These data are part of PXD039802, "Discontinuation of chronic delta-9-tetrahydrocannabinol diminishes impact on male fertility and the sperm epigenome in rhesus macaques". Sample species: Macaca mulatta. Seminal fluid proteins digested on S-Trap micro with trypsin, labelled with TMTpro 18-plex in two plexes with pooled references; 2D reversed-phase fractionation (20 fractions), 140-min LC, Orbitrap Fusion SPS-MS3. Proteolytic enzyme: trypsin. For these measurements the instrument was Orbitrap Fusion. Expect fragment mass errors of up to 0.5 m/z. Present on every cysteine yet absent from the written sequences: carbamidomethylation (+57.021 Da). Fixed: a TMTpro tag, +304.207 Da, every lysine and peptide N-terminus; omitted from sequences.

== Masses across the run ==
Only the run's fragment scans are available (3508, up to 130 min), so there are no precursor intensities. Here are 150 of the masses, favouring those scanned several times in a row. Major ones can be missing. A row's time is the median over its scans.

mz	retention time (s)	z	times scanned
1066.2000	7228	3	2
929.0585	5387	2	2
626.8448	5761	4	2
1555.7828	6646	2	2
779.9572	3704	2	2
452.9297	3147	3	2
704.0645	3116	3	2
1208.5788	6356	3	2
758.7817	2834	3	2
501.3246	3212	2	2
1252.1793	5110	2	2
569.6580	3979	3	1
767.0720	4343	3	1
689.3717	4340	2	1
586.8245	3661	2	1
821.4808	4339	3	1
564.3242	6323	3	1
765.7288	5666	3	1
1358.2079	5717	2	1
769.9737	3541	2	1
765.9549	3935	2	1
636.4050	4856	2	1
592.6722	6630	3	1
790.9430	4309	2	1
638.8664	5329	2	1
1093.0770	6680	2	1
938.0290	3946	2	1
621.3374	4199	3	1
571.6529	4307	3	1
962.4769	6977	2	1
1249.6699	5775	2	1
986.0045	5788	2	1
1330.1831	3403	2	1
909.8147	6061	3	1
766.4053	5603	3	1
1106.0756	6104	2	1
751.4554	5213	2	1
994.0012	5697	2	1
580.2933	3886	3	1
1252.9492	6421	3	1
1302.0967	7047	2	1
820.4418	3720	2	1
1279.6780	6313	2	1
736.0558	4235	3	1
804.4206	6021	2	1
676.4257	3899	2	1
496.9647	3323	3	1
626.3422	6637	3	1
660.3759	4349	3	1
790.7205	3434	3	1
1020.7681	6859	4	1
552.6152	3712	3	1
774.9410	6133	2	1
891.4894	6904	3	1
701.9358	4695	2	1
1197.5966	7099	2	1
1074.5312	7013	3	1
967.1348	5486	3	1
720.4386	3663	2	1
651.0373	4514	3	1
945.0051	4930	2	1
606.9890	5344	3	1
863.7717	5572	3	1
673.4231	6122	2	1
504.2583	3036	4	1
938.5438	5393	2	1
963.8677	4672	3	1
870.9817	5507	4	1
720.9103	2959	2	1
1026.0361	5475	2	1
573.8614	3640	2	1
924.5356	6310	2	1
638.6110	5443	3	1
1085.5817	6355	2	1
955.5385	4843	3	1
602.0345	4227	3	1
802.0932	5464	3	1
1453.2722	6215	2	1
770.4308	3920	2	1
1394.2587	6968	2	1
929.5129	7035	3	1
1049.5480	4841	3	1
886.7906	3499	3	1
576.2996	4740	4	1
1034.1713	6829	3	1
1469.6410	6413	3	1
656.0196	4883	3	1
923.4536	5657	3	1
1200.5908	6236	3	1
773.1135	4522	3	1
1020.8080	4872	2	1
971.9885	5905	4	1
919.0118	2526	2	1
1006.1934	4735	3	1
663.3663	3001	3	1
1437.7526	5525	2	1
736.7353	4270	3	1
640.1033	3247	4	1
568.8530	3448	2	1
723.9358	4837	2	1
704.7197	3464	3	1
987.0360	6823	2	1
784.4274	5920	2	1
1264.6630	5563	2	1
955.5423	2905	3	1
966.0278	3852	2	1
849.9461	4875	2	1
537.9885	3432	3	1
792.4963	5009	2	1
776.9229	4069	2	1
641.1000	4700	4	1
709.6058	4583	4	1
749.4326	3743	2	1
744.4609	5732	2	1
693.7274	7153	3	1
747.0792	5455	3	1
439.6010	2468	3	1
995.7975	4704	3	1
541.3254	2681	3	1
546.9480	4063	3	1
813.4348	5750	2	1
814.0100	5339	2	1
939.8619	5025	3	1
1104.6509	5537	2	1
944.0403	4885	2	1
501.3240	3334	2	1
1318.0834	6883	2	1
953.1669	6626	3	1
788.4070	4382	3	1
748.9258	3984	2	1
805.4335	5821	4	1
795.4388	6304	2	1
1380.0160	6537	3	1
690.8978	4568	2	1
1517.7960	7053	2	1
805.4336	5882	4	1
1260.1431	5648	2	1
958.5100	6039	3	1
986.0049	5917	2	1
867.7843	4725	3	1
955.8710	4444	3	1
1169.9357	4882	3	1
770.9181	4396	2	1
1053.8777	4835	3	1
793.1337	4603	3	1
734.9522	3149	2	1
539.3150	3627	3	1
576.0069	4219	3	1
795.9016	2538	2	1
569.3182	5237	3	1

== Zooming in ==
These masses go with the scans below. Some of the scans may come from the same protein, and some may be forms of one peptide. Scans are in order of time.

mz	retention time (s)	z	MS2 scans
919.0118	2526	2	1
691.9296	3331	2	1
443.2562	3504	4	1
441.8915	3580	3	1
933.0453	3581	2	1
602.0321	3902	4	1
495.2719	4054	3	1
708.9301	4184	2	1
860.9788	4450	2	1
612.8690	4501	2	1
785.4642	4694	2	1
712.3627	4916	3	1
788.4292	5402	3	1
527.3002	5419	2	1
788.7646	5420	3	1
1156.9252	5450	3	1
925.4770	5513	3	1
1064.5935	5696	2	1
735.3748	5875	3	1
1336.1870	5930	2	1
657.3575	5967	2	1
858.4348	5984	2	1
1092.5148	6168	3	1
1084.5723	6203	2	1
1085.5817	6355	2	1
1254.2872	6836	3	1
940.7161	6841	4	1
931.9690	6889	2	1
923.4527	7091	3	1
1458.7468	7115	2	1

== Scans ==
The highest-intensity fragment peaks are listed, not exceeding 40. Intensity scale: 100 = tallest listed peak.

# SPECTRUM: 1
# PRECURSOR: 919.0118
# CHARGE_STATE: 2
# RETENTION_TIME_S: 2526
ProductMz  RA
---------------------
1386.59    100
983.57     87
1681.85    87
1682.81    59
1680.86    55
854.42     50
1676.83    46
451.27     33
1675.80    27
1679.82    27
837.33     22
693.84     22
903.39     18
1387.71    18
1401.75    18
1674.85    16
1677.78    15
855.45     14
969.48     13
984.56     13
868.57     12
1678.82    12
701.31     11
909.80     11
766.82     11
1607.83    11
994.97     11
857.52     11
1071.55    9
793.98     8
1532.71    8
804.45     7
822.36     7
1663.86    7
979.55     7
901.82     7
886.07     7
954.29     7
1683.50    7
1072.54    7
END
Matched peaks: y1 at 451.27, b6(2+) at 693.84, y6(2+) at 701.31, y4-NH3 at 837.33, y4 at 854.42, y4 13C at 855.45, b2 at 868.57, parent-H2O(2+) at 909.80, y5 at 969.48, b3 at 983.57, b3 13C at 984.56, b6 at 1386.59, b6 13C at 1387.71, y6 at 1401.75
Best hit: MKDQCDK (high)
Protein: Clusterin (CLU, A0A5F7ZJ02)

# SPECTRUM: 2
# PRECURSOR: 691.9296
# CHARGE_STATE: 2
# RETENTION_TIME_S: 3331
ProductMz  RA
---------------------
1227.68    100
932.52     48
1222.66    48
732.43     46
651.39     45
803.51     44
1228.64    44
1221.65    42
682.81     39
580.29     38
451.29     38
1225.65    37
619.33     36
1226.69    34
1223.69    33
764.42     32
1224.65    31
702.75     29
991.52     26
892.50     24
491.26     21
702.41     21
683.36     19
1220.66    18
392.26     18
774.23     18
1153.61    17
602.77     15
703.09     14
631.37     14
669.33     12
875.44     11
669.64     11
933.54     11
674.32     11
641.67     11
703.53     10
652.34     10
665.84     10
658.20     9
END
Matched peaks: b1 at 392.26, y1 at 451.29, b2 at 491.26, y2 at 580.29, b3 at 619.33, y3 at 651.39, y3 13C at 652.34, parent-H2O(2+) at 682.81, b4 at 732.43, y4 at 764.42, b5 at 803.51, y5-NH3 at 875.44, y5 at 892.50, b6 at 932.52, b6 13C at 933.54, y6 at 991.52
Best hit: SVQLAEK (very high)
Protein: Complement C3 (C3, H9EXI6)

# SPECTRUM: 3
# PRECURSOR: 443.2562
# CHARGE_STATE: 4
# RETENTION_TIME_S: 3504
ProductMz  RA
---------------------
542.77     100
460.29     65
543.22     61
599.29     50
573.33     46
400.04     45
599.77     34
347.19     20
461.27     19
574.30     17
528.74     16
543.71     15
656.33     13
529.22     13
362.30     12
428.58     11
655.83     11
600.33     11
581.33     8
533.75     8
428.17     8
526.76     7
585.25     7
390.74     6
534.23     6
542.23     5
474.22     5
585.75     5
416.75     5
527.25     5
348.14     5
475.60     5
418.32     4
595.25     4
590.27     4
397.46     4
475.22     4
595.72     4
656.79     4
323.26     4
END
Matched peaks: y3 at 347.19, b6(3+) at 362.30, b7(3+) at 400.04, b1 at 418.32, y4 at 460.29, y4 13C at 461.27, b6(2+) at 542.77, y5 at 573.33, y5 13C at 574.30, b2 at 581.33, b7(2+) at 599.29, b8(2+) at 656.33
Best hit: LYHNDHILIATR (very high)
Protein: Cancer/testis antigen family 47 member B1 (CT47B1, A0A5F8A9H1)

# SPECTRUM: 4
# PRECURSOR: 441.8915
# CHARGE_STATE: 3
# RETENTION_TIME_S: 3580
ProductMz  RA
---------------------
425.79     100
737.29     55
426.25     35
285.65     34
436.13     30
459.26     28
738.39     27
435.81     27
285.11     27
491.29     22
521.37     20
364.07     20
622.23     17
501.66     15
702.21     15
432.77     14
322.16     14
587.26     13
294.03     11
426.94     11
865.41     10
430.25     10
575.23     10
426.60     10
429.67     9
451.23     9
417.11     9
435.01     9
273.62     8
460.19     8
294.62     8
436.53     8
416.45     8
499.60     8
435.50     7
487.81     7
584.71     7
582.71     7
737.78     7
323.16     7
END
Matched peaks: y4(2+) at 294.03, y2 at 322.16, y6(2+) at 417.11, parent-H2O(3+) at 436.13, y3 at 459.26, y3 13C at 460.19, b1 at 491.29, b5(2+) at 501.66, b6(2+) at 575.23, y4 at 587.26, b2 at 622.23, y5 at 702.21, b3 at 737.29, b4 at 865.41
Best hit: WMDQHFR (very high)
Protein: Glucose-6-phosphate isomerase (GPI, A0A1D5Q5F5)

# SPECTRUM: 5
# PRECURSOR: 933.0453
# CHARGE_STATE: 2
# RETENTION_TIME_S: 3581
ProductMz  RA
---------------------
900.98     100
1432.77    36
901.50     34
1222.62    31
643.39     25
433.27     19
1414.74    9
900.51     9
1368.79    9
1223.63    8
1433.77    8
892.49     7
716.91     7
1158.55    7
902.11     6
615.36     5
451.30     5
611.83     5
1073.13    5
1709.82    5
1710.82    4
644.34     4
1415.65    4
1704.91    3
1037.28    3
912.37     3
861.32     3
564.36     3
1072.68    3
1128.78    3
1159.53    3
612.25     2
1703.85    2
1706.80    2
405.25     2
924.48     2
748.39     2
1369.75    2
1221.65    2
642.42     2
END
Matched peaks: a1 at 405.25, b1 at 433.27, y1 at 451.30, y2 at 564.36, y8(2+) at 611.83, a3 at 615.36, b3 at 643.39, b3 13C at 644.34, y10(2+) at 716.91, y8 at 1222.62, y8 13C at 1223.63, b10 at 1414.74, b10 13C at 1415.65, y10 at 1432.77, y10 13C at 1433.77
Best hit: QPLPGQQM[+15.9949]TLK (high)
Protein: Complement C3 (C3, H9EXI6)

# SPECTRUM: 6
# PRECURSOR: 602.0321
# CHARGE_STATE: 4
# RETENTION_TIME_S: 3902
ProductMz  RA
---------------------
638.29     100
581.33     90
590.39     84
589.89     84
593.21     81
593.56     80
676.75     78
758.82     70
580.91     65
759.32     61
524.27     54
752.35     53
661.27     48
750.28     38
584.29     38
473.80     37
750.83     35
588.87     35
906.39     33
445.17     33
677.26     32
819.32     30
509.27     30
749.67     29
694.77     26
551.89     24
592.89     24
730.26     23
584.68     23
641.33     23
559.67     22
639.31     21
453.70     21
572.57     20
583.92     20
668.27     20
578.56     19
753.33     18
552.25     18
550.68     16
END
Matched peaks: b5(2+) at 445.17, y7(2+) at 453.70, b6(2+) at 473.80, b7(2+) at 509.27, y3 at 524.27, b8(2+) at 559.67, b3 at 638.29, b3 13C at 639.31, b9(2+) at 641.33, y4 at 661.27, b10-NH3(2+) or b10-H2O(2+) at 668.27, b10(2+) at 676.75, y11(2+) at 694.77, y12(2+) at 730.26, b11(2+) at 750.28, b4 at 752.35, b4 13C at 753.33, y13(2+) at 758.82, y6 at 819.32, y7 at 906.39
Best hit: MSDNHGATYAFSGTHYWR (very high)
Protein: Hemopexin (EGK_06541, G7NE15)

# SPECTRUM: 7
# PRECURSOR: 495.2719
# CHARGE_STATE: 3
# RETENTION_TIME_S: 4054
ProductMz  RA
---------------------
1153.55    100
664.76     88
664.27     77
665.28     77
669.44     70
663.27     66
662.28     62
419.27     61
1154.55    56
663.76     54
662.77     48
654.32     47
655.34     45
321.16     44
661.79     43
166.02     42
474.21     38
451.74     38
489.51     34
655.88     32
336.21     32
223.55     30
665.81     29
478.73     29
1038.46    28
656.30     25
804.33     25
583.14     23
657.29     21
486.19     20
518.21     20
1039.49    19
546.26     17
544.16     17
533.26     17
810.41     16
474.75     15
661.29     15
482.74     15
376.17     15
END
Matched peaks: b1 at 419.27, parent-H2O(3+) at 489.51, y8(2+) at 533.26, y4-NH3 at 544.16, b3 at 663.27, y6-NH3 at 804.33, b4 at 810.41, b6 at 1038.46, b6 13C at 1039.49, b7 at 1153.55, b7 13C at 1154.55
Best hit: NPFFLDDRR (very high)
Protein: Acid ceramidase (ASAH1, F6S5E6)

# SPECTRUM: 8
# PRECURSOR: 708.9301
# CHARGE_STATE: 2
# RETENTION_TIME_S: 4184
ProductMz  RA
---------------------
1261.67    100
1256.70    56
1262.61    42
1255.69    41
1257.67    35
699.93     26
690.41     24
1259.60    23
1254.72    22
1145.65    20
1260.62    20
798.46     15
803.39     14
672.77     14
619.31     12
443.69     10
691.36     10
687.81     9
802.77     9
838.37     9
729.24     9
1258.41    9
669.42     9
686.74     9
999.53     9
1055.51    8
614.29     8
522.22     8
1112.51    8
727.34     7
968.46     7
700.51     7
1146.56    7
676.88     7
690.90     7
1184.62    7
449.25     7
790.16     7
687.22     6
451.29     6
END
Matched peaks: b2 at 449.25, y5 at 614.29, b4 at 619.31, b5 at 690.41, parent-H2O(2+) at 699.93, y6 at 727.34, y7 at 798.46, b6 at 803.39, y9 at 968.46, b8-H2O at 999.53, y10 at 1055.51, b9 at 1145.65, b9 13C at 1146.56
Best hit: GSGLALTLQPR (very high)
Protein: Muellerian-inhibiting factor (AMH, A0A5F8A0I7)

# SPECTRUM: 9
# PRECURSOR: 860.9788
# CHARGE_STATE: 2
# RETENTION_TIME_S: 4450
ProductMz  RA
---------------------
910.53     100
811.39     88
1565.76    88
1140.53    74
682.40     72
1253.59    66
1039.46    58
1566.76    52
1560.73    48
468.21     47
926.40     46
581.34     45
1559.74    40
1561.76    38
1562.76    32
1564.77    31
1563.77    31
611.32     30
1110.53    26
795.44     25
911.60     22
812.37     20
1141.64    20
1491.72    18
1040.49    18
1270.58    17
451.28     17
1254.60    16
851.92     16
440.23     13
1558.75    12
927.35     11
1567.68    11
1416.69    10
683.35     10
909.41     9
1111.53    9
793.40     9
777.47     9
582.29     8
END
Matched peaks: a1 at 440.23, y1 at 451.28, b1 at 468.21, b2 at 581.34, b2 13C at 582.29, y2 at 611.32, b3 or y3 at 682.40, b4-H2O at 777.47, y4-H2O at 793.40, b4 at 795.44, y4 at 811.39, y4 13C at 812.37, parent-H2O(2+) at 851.92, y5-NH3 at 909.41, b5 at 910.53, b5 13C at 911.60, y5 at 926.40, y5 13C at 927.35, y6 at 1039.46, y6 13C at 1040.49, b7 at 1110.53, b7 13C at 1111.53, y7 at 1140.53, y7 13C at 1141.64, y8 at 1253.59, y8 13C at 1254.60, b8 at 1270.58
Best hit: YITLDEACK (very high)
Protein: Complement C3 (C3, H9EXI6)

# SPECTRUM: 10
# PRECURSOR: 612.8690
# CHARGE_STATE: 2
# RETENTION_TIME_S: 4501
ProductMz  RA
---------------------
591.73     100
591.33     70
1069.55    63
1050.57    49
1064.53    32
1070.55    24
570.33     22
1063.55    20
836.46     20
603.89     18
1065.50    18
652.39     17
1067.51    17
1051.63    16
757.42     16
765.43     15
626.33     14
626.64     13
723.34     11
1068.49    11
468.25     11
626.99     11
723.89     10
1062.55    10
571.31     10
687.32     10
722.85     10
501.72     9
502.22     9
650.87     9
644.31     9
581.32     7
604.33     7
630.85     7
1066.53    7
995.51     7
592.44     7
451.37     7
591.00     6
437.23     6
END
Matched peaks: b1 at 468.25, b2 at 581.32, parent-H2O(2+) at 603.89, y6-H2O at 626.33, y6 at 644.31, b3 at 652.39, y7 at 757.42, b4 at 765.43, b5 at 836.46, b7 at 1050.57, b7 13C at 1051.63
Best hit: YLALAVDR (very high)
Protein: Muellerian-inhibiting factor (AMH, A0A5F8A0I7)

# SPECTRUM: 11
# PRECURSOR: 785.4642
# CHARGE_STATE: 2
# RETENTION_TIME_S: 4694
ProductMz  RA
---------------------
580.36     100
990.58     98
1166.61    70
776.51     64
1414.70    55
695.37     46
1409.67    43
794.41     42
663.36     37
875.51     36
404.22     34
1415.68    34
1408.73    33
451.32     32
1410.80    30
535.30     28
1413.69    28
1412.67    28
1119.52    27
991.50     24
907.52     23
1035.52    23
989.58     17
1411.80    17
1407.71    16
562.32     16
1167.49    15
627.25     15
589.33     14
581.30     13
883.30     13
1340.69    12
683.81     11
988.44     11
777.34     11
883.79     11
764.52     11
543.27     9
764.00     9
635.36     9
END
Matched peaks: b1 at 404.22, y1 at 451.32, b2 at 535.30, y2-H2O at 562.32, y2 at 580.36, y2 13C at 581.30, a3 at 635.36, b3 at 663.36, y3 at 695.37, y4 at 794.41, b5 at 875.51, y5 at 907.52, b6 at 990.58, b6 13C at 991.50, y6 at 1035.52, b7 at 1119.52, y7 at 1166.61, y7 13C at 1167.49
Best hit: VMQIVDEK (very high)
Protein: Acid ceramidase (ASAH1, F6S5E6)

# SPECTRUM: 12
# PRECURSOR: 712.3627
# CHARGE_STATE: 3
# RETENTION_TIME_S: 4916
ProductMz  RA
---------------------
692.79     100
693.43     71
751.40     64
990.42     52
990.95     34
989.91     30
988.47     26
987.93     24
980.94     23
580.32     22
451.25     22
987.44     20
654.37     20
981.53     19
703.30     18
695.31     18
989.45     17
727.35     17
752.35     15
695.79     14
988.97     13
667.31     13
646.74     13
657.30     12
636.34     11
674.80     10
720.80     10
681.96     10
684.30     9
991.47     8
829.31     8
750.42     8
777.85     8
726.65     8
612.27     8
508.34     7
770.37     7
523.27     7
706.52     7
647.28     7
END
Matched peaks: b2 at 523.27, b3 at 636.34, y5-NH3 at 657.30, b8(2+) at 674.80, y10(2+) at 692.79, parent-H2O(3+) at 706.52, y11(2+) at 750.42, b4 at 751.40, b4 13C at 752.35, y6-NH3 at 770.37, b13(2+) at 980.94
Best hit: AFLDCCNYITELRR (high)
Protein: Complement C3 (C3, H9EXI6)

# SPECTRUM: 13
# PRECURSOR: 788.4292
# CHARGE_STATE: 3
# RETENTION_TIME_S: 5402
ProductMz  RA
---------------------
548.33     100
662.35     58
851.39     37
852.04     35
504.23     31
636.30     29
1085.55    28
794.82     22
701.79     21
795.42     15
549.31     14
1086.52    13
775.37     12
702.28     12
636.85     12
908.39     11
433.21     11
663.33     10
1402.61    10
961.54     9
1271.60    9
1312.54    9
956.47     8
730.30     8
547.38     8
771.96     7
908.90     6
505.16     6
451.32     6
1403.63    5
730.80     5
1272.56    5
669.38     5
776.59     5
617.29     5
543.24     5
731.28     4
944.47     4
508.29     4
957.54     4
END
Matched peaks: b1 at 433.21, y1 at 451.32, b2 at 504.23, b2 13C at 505.16, b8(2+) at 543.24, y2 at 548.33, y2 13C at 549.31, b9(2+) at 636.30, y3 at 662.35, y3 13C at 663.33, b10(2+) at 701.79, b11(2+) at 730.30, y4 at 775.37, b12(2+) at 794.82, b13(2+) at 851.39, b14(2+) at 908.39, y6-NH3 at 944.47, b7 at 956.47, b7 13C at 957.54, y6 at 961.54, b8 at 1085.55, b8 13C at 1086.52, b9 at 1271.60, b9 13C at 1272.56, b10 at 1402.61, b10 13C at 1403.63
Best hit: QAPGQGLEWMGEINPK (very high)
Protein: Ig-like domain-containing protein (A0A5F7Z831)

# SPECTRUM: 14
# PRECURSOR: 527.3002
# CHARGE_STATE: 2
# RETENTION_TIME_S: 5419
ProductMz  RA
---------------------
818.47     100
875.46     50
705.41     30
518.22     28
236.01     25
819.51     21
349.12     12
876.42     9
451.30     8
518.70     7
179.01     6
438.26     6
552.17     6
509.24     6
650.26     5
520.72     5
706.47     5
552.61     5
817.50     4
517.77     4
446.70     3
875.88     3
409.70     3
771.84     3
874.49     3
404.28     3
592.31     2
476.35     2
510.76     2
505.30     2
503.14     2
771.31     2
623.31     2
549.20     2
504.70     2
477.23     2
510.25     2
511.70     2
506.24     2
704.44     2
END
Matched peaks: y1 at 179.01, y2 at 236.01, y3 at 349.12, b1 at 404.28, b2 at 505.30, parent-H2O(2+) at 518.22, b3 at 592.31, y6 at 650.26, b4 at 705.41, b4 13C at 706.47, b5 at 818.47, b5 13C at 819.51, b6 at 875.46
Best hit: VTSLLGC (very high)
Protein: Hemopexin (EGK_06541, G7NE15)

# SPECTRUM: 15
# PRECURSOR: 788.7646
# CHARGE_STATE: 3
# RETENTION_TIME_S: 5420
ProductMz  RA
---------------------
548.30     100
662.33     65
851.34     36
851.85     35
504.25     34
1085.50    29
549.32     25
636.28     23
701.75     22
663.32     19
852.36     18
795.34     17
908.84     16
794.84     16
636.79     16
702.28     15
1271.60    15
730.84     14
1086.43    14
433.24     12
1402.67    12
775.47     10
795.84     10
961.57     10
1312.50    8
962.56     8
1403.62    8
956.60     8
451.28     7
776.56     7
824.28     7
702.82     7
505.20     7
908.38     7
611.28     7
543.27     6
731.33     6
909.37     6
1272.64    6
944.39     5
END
Matched peaks: b1 at 433.24, y1 at 451.28, b2 at 504.25, b2 13C at 505.20, b8(2+) at 543.27, y2 at 548.30, y2 13C at 549.32, b9(2+) at 636.28, y3 at 662.33, y3 13C at 663.32, b10(2+) at 701.75, b11(2+) at 730.84, y4 at 775.47, b12(2+) at 795.34, b13(2+) at 851.34, b14(2+) at 908.84, y6-NH3 at 944.39, b7 at 956.60, y6 at 961.57, b8 at 1085.50, b8 13C at 1086.43, b9 at 1271.60, b9 13C at 1272.64, b10 at 1402.67, b10 13C at 1403.62
Best hit: QAPGQGLEWMGEINPK isolated at M+1 (very high)
Protein: Ig-like domain-containing protein (A0A5F7Z831)

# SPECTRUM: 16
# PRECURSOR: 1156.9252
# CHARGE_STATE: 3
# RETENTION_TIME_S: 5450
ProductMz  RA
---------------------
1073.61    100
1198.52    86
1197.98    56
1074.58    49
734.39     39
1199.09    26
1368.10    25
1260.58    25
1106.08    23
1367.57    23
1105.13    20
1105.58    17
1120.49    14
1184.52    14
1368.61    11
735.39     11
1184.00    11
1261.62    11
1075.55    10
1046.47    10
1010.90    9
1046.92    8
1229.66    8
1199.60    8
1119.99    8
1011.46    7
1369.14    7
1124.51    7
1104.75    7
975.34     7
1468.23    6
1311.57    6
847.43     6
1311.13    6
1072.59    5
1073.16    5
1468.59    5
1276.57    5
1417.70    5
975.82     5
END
Matched peaks: y4 at 734.39, y4 13C at 735.39, y5 at 847.43, b15(2+) at 975.34, b16(2+) at 1010.90, b17(2+) at 1046.47, y7 at 1073.61, y7 13C at 1074.58, b18(2+) at 1120.49, b20(2+) at 1198.52, y9 at 1229.66, b8 at 1276.57, b22(2+) at 1311.13, b23(2+) at 1368.10
Best hit: TPHCFLTDQGAAQFAAAM[+15.9949]GVPEIPGEK isolated at M+1 (moderate); TPHCFLTDQGAAQ[+0.9840]FAAAM[+15.9949]GVPEIPGEK (very low); TPHCFLTDQ[+0.9840]GAAQFAAAM[+15.9949]GVPEIPGEK (very low)
Protein: Isoaspartyl peptidase/L-asparaginase (ASRGL1, F6SYY2)

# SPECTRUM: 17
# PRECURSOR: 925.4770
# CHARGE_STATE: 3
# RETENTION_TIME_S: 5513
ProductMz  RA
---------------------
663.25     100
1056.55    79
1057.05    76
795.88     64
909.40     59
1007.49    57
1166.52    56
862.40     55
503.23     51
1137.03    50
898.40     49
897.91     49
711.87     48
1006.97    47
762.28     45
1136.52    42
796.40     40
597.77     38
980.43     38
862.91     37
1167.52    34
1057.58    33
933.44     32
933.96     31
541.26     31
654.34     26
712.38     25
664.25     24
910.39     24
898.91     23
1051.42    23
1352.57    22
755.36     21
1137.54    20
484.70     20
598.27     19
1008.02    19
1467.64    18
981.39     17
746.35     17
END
Matched peaks: b7(2+) at 484.70, y5 at 503.23, b8(2+) at 541.26, b9(2+) at 597.77, b10(2+) at 654.34, y6 at 663.25, y6 13C at 664.25, b11(2+) at 711.87, b12-H2O(2+) or a5 at 746.35, b12(2+) at 755.36, y7 at 762.28, b13-H2O(2+) at 795.88, b14(2+) at 862.40, b15(2+) at 898.40, y8 at 909.40, y8 13C at 910.39, b16(2+) at 933.44, y9 at 980.43, y9 13C at 981.39, b17(2+) at 1007.49, y10 at 1051.42, b18(2+) at 1056.55, b19(2+) at 1137.03, y11 at 1166.52, y11 13C at 1167.52, y13 at 1352.57, y14 at 1467.64
Best hit: EVGSPHGIILDSVDAAFVCPGSSR (very high)
Protein: Hemopexin (EGK_06541, G7NE15)

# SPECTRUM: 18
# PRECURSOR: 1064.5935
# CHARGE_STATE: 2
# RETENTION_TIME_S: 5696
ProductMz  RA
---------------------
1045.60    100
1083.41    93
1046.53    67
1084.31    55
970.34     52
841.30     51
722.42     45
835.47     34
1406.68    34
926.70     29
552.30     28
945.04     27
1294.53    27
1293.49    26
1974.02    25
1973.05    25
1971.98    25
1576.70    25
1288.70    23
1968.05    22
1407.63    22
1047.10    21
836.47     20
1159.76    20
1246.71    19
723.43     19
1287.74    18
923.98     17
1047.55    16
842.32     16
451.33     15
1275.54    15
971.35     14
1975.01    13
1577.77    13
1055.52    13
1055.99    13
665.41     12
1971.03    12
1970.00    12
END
Matched peaks: y1 at 451.33, y2 or b2 at 552.30, y3 at 665.41, y4 at 722.42, y4 13C at 723.43, y5 at 835.47, y5 13C at 836.47, b5 at 841.30, b5 13C at 842.32, b6 at 970.34, b6 13C at 971.35, y7 at 1045.60, y7 13C at 1046.53, parent-H2O(2+) at 1055.52, b7 at 1083.41, b7 13C at 1084.31, b9-H2O at 1275.54, y9 at 1287.74, b9 at 1293.49, b9 13C at 1294.53, b10 at 1406.68, b10 13C at 1407.63, b12 or y12 at 1576.70
Best hit: SCSSDELPILGLTK (very high)
Protein: Galectin-3-binding protein (LGALS3BP, A0A5F8ARF6)

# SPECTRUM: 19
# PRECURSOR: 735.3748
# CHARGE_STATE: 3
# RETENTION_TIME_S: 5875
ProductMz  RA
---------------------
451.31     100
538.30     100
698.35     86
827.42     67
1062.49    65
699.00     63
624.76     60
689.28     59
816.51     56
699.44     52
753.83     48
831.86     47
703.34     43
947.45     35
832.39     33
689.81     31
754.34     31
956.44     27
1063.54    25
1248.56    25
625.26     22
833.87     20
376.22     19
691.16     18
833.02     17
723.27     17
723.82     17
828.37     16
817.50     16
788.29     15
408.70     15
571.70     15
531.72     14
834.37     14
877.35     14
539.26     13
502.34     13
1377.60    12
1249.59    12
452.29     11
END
Matched peaks: b1 at 376.22, b5(2+) at 408.70, y1 at 451.31, y1 13C at 452.29, b7(2+) at 531.72, y2 at 538.30, y2 13C at 539.26, y6(2+) at 571.70, b8(2+) at 624.76, b9(2+) at 689.28, y3 at 698.35, b4 at 703.34, b10(2+) at 753.83, b5 at 816.51, b5 13C at 817.50, y4 at 827.42, y4 13C at 828.37, b11(2+) at 833.87, b12(2+) at 877.35, b6 at 947.45, y5 at 956.44, b7 at 1062.49, b7 13C at 1063.54, b8 at 1248.56, b8 13C at 1249.59, b9 at 1377.60
Best hit: APMVIMDWEECSK (very high)
Protein: Serine protease 55 (EGK_18697, A0A8J8Y545)

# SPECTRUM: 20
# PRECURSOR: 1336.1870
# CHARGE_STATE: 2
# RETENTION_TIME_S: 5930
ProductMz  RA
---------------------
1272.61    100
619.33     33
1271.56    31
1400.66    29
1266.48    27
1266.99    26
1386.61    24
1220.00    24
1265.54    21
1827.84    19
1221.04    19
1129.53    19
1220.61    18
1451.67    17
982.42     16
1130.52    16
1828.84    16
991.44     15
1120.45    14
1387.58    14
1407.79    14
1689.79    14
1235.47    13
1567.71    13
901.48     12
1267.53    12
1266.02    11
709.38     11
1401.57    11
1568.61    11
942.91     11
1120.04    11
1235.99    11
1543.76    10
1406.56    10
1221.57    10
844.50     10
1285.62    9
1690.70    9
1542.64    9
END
Matched peaks: b2 at 619.33, y3 at 709.38, b4 at 844.50, b5 at 901.48, y5 at 982.42, y17(2+) at 1120.45, y6 at 1129.53, y6 13C at 1130.52, y8 at 1271.56, b9 at 1285.62, y9 at 1386.61, y9 13C at 1387.58, b10 at 1400.66, b10 13C at 1401.57, b12 at 1542.64, b12 13C at 1543.76, b13 at 1689.79, b13 13C at 1690.70, y14 at 1827.84, y14 13C at 1828.84
Best hit: QWPQGPSTVDAAFSWEEK (very high)
Protein: Hemopexin (EGK_06541, G7NE15)

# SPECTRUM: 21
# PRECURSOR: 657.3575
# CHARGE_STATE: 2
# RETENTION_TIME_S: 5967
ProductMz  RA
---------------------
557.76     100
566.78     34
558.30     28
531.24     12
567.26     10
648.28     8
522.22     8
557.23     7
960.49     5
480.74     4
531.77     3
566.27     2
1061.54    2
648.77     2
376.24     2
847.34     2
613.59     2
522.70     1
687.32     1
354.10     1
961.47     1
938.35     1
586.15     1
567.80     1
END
Matched peaks: y3 at 354.10, b1 at 376.24, parent-H2O(2+) at 648.28, b6 at 960.49, b6 13C at 961.47, b7 at 1061.54
Best hit: APSTWLTAY (high)
Protein: Complement C3 (C3, H9EXI6)

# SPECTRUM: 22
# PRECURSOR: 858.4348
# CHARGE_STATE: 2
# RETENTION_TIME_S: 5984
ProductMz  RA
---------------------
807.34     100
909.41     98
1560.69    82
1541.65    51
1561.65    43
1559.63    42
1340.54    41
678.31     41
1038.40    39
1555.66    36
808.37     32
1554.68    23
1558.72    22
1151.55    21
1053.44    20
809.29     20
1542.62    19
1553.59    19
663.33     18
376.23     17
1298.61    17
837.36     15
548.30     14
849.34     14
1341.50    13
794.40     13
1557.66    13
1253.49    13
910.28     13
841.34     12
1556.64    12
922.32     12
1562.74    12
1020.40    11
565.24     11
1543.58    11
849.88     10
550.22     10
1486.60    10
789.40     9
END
Matched peaks: b1 at 376.23, b3 at 550.22, y4 at 565.24, b4 at 663.33, y5 at 678.31, y6-H2O at 789.40, b5 at 794.40, y6 at 807.34, y6 13C at 808.37, parent-H2O(2+) at 849.34, b6 at 909.41, b6 13C at 910.28, y7 at 922.32, b7-H2O at 1020.40, b7 at 1038.40, y8 at 1053.44, b8 at 1151.55, y10 at 1253.49, b9 at 1298.61, y11 at 1340.54, y11 13C at 1341.50, b11 at 1541.65, b11 13C at 1542.62
Best hit: ASSIMDELFQDR (very high)
Protein: Clusterin (CLU, A0A5F7ZJ02)

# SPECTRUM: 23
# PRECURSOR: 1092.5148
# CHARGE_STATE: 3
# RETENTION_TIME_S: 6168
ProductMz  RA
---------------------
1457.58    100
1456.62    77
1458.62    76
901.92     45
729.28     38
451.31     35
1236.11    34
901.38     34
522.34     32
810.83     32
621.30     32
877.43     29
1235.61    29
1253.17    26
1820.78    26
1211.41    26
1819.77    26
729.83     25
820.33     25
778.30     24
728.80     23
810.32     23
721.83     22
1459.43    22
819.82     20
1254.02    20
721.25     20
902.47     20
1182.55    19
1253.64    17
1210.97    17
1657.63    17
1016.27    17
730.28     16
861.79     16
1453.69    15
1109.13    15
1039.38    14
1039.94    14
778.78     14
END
Matched peaks: y1 at 451.31, b10(2+) at 721.25, y9(2+) at 729.28, b4 at 778.30, y10(2+) at 810.83, b12-H2O(2+) or b12-NH3(2+) at 819.82, b5 at 877.43, b18(2+) at 1210.97, y9 at 1456.62
Best hit: DFNPVCGTDMITYPNECTLCMK isolated at M+1 (low); DFNPVCGTDMITYPN[+0.9840]ECTLCMK (very low)
Protein: Serine peptidase inhibitor, Kazal type 2 (SPINK2, A0A5F8AE39), if the peptide is right

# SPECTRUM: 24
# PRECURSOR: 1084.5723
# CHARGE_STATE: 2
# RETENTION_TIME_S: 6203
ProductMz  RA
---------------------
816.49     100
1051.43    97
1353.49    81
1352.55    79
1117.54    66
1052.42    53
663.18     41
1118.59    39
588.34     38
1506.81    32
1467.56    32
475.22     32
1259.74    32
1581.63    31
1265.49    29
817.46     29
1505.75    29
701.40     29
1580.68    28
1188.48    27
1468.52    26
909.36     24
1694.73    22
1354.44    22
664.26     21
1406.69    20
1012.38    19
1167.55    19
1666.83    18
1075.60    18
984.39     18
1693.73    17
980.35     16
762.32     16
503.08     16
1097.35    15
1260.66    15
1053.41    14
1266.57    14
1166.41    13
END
Against scan 17, this peptide measures about 606.28 Da lighter. The peaks in common include that scan's y6, y7, y8, y9, y10, y11, y13 and y14.
Matched peaks: b2 at 475.22, y5 at 503.08, b3 at 588.34, y6 at 663.18, y6 13C at 664.26, b4 at 701.40, y7 at 762.32, b5 at 816.49, b5 13C at 817.46, y8 at 909.36, y9 at 980.35, b7-H2O at 984.39, y10 at 1051.43, y10 13C at 1052.42, parent-H2O(2+) at 1075.60, b8 at 1117.54, b8 13C at 1118.59, y11 at 1166.41, b9 at 1188.48, b10 at 1259.74, b10 13C at 1260.66, y12 at 1265.49, y12 13C at 1266.57, y13 at 1352.55, y13 13C at 1353.49, b11 at 1406.69, y14 at 1467.56, y14 13C at 1468.52, b12 at 1505.75, b12 13C at 1506.81, y15 at 1580.68, y15 13C at 1581.63, y16 at 1693.73, y16 13C at 1694.73
Best hit: GIILDSVDAAFVCPGSSR (very high)
Protein: Hemopexin (EGK_06541, G7NE15)

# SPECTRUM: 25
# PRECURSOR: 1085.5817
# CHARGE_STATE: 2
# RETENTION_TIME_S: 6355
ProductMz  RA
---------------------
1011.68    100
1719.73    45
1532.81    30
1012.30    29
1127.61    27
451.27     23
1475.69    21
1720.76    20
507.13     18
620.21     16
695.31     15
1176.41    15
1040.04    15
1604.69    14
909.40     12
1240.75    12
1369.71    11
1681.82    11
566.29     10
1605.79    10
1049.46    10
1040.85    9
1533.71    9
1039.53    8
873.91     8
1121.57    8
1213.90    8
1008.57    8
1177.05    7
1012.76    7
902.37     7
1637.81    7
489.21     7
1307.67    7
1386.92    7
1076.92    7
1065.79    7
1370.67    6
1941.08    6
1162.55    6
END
Matched peaks: y4 at 489.21, y8 at 902.37, b6 at 909.40, b7 at 1008.57, y9 at 1049.46, b8 at 1121.57, y10 at 1162.55, a9 at 1240.75, b10-H2O at 1307.67, y15 at 1637.81, b13 at 1681.82
Best hit: VEGTAFVIFGIQDGEQR (high)
Protein: Complement C3 (C3, H9EXI6)

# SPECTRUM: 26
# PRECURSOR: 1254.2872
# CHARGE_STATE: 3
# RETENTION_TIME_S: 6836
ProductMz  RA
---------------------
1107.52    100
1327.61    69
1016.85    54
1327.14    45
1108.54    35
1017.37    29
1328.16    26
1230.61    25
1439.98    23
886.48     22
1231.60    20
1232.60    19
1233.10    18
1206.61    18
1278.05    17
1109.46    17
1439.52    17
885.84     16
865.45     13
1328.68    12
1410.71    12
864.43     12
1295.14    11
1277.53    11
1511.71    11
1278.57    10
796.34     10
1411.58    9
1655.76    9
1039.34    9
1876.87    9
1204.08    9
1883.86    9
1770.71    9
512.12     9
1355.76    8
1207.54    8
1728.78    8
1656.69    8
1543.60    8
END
Matched peaks: b4 at 796.34, b13(2+) at 885.84, b6 at 1039.34, y7 at 1107.52, y7 13C at 1108.54, b19(2+) at 1204.08, y8 at 1206.61, y8 13C at 1207.54, b20(2+) at 1278.05, b21(2+) at 1327.61, y10 at 1410.71, y11 at 1511.71, b12 at 1655.76, b12 13C at 1656.69, b13 at 1770.71, y14 at 1876.87, b14 at 1883.86
Best hit: YRGDQDATMSILDISMM[+15.9949]TGFVPDTDDLK isolated at M+1 (low); YRGDQDATMSILDISM[+15.9949]MTGFVPDTDDLK isolated at M+1 (low)
Protein: Complement C3 (C3, H9EXI6)

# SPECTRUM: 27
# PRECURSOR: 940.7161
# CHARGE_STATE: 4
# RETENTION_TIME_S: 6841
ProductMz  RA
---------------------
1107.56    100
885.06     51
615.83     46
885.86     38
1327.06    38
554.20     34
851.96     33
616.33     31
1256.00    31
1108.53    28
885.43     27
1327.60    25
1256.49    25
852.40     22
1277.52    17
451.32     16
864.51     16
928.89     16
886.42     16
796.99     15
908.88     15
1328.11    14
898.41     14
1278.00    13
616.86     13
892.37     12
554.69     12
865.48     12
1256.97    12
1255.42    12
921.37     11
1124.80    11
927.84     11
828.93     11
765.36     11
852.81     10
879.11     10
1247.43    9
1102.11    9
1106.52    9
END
Matched peaks: y1 at 451.32, y7(2+) at 554.20, y7 at 1107.56, y7 13C at 1108.53, b20(2+) at 1277.52, b21(2+) at 1327.06
Best hit: YRGDQDATMSILDISMM[+15.9949]TGFVPDTDDLK (very low); YRGDQDATMSILDISM[+15.9949]MTGFVPDTDDLK (very low)
Protein: Complement C3 (C3, H9EXI6), if the peptide is right

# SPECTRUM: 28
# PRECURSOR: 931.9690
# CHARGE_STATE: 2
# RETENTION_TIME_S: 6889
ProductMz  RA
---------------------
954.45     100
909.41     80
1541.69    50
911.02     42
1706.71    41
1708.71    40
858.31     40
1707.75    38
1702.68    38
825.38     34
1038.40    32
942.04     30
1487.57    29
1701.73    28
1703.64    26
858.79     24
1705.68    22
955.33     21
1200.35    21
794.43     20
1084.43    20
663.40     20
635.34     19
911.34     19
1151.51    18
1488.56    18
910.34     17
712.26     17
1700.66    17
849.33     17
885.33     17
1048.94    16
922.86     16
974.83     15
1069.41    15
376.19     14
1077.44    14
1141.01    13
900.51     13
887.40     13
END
Against scan 22, this peptide measures about 147.07 Da heavier. The peaks in common include that scan's b1, b4, b5, b6, b7, b8 and b11. Shifted by that mass: scan 22's y4 to 712.26 (y5 here), y5 to 825.38 (y6 here), y6 to 954.45 (y7 here), y7 to 1069.41 (y8 here), y8 to 1200.35 (y9 here).
Matched peaks: b1 at 376.19, a4 at 635.34, b4 at 663.40, y5 at 712.26, b5 at 794.43, y6 at 825.38, b12(2+) at 849.33, b6 at 909.41, b6 13C at 910.34, parent-H2O(2+) at 922.86, y7 at 954.45, y7 13C at 955.33, b7 at 1038.40, y8 at 1069.41, b8 at 1151.51, y9 at 1200.35, y12 at 1487.57, y12 13C at 1488.56, b11 at 1541.69
Best hit: ASSIMDELFQDRF (very high)
Protein: Clusterin (CLU, A0A5F7ZJ02)

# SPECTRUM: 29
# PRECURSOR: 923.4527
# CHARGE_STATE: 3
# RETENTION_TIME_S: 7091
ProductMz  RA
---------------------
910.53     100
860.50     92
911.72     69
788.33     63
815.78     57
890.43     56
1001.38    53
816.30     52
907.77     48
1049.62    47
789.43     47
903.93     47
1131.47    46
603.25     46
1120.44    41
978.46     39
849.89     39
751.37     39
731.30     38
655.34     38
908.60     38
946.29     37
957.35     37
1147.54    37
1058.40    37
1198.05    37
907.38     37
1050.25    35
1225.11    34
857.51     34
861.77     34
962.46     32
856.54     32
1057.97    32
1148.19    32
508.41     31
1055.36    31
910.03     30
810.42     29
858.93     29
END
Matched peaks: y5 at 603.25, y6 at 731.30, b12(2+) at 751.37, y7 at 788.33, b5 at 810.42, b14(2+) at 860.50, b15(2+) at 903.93, b6 at 957.35, y9 at 962.46, y21(2+) at 1058.40, y11 at 1120.44, b20(2+) at 1147.54, b21(2+) at 1198.05
Best hit: DYAGVFSDAGLTFASSSGQQTAQR (high)
Protein: Complement C3 (C3, H9EXI6)

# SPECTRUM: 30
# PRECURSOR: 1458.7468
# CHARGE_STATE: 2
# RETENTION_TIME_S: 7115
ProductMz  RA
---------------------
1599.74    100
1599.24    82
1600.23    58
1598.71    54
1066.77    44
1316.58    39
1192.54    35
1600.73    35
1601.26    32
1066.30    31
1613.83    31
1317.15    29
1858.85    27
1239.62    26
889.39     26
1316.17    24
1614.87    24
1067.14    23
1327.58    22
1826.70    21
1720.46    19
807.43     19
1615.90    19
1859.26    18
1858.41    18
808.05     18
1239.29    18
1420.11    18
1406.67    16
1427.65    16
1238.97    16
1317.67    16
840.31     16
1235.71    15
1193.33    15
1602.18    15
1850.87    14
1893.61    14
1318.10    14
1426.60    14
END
Matched peaks: none made
Best hit: no confident match

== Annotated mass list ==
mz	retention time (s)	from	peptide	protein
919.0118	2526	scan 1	MKDQCDK	CLU
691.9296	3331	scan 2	SVQLAEK	Complement C3 (H9EXI6)
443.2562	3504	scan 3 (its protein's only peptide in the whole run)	LYHNDHILIATR	CT47B1 (rests on one peptide)
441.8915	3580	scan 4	WMDQHFR	GPI
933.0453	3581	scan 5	QPLPGQQM[+15.9949]TLK	Complement C3 (H9EXI6)
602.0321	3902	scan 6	MSDNHGATYAFSGTHYWR	Hemopexin (G7NE15)
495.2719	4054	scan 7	NPFFLDDRR	ASAH1
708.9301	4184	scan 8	GSGLALTLQPR	AMH
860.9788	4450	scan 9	YITLDEACK	Complement C3 (H9EXI6)
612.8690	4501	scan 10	YLALAVDR	AMH
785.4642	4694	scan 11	VMQIVDEK	ASAH1
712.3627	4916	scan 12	AFLDCCNYITELRR	Complement C3 (H9EXI6)
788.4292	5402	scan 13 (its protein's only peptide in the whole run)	QAPGQGLEWMGEINPK	Ig-like domain-containing protein (A0A5F7Z831) (rests on one peptide)
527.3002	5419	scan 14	VTSLLGC	Hemopexin (G7NE15)
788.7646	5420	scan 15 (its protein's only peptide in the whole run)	QAPGQGLEWMGEINPK isolated at M+1	Ig-like domain-containing protein (A0A5F7Z831) (rests on one peptide)
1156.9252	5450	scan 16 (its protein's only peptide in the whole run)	TPHCFLTDQGAAQFAAAM[+15.9949]GVPEIPGEK isolated at M+1 (uncertain)	ASRGL1 (rests on one peptide)
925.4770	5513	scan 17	EVGSPHGIILDSVDAAFVCPGSSR	Hemopexin (G7NE15)
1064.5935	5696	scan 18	SCSSDELPILGLTK	LGALS3BP
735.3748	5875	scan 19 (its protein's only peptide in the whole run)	APMVIMDWEECSK	Serine protease 55 (A0A8J8Y545) (rests on one peptide)
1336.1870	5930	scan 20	QWPQGPSTVDAAFSWEEK	Hemopexin (G7NE15)
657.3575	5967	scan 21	APSTWLTAY	Complement C3 (H9EXI6)
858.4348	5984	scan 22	ASSIMDELFQDR	CLU
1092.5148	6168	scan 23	DFNPVCGTDMITYPNECTLCMK isolated at M+1 (only a guess)	SPINK2, if the peptide is right
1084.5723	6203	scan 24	GIILDSVDAAFVCPGSSR	Hemopexin (G7NE15)
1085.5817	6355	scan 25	VEGTAFVIFGIQDGEQR	Complement C3 (H9EXI6)
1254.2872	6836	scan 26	YRGDQDATMSILDISMM[+15.9949]TGFVPDTDDLK isolated at M+1 (site uncertain)	Complement C3 (H9EXI6)
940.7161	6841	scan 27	YRGDQDATMSILDISMM[+15.9949]TGFVPDTDDLK (only a guess)	Complement C3 (H9EXI6), if the peptide is right
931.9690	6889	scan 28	ASSIMDELFQDRF	CLU
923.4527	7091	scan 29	DYAGVFSDAGLTFASSSGQQTAQR	Complement C3 (H9EXI6)
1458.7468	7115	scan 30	no label	-

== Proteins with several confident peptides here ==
- Scans 1, 22 and 28: 3 peptides of Clusterin (CLU, A0A5F7ZJ02). These scans cover residues 223-235 and 338-344 of its 489 residues.
- Scans 2, 5, 9, 12, 21, 25, 26 and 29: 8 peptides of Complement C3 (C3, H9EXI6). These scans cover residues 265-281, 574-584, 634-657, 672-678, 713-721, 723-736, 1073-1081 and 1392-1419 of its 1663 residues. Scan 27 may belong here too.
- Scans 6, 14, 17, 20 and 24: 5 peptides of Hemopexin (EGK_06541, G7NE15). These scans cover residues 267-284, 300-317, 348-371 and 454-460 of its 462 residues.
- Scans 7 and 11: 2 peptides of Acid ceramidase (ASAH1, F6S5E6). These scans cover residues 109-116 and 342-350 of its 411 residues.
- Scans 8 and 10: 2 peptides of Muellerian-inhibiting factor (AMH, A0A5F8A0I7). These scans cover residues 197-204 and 211-221 of its 561 residues.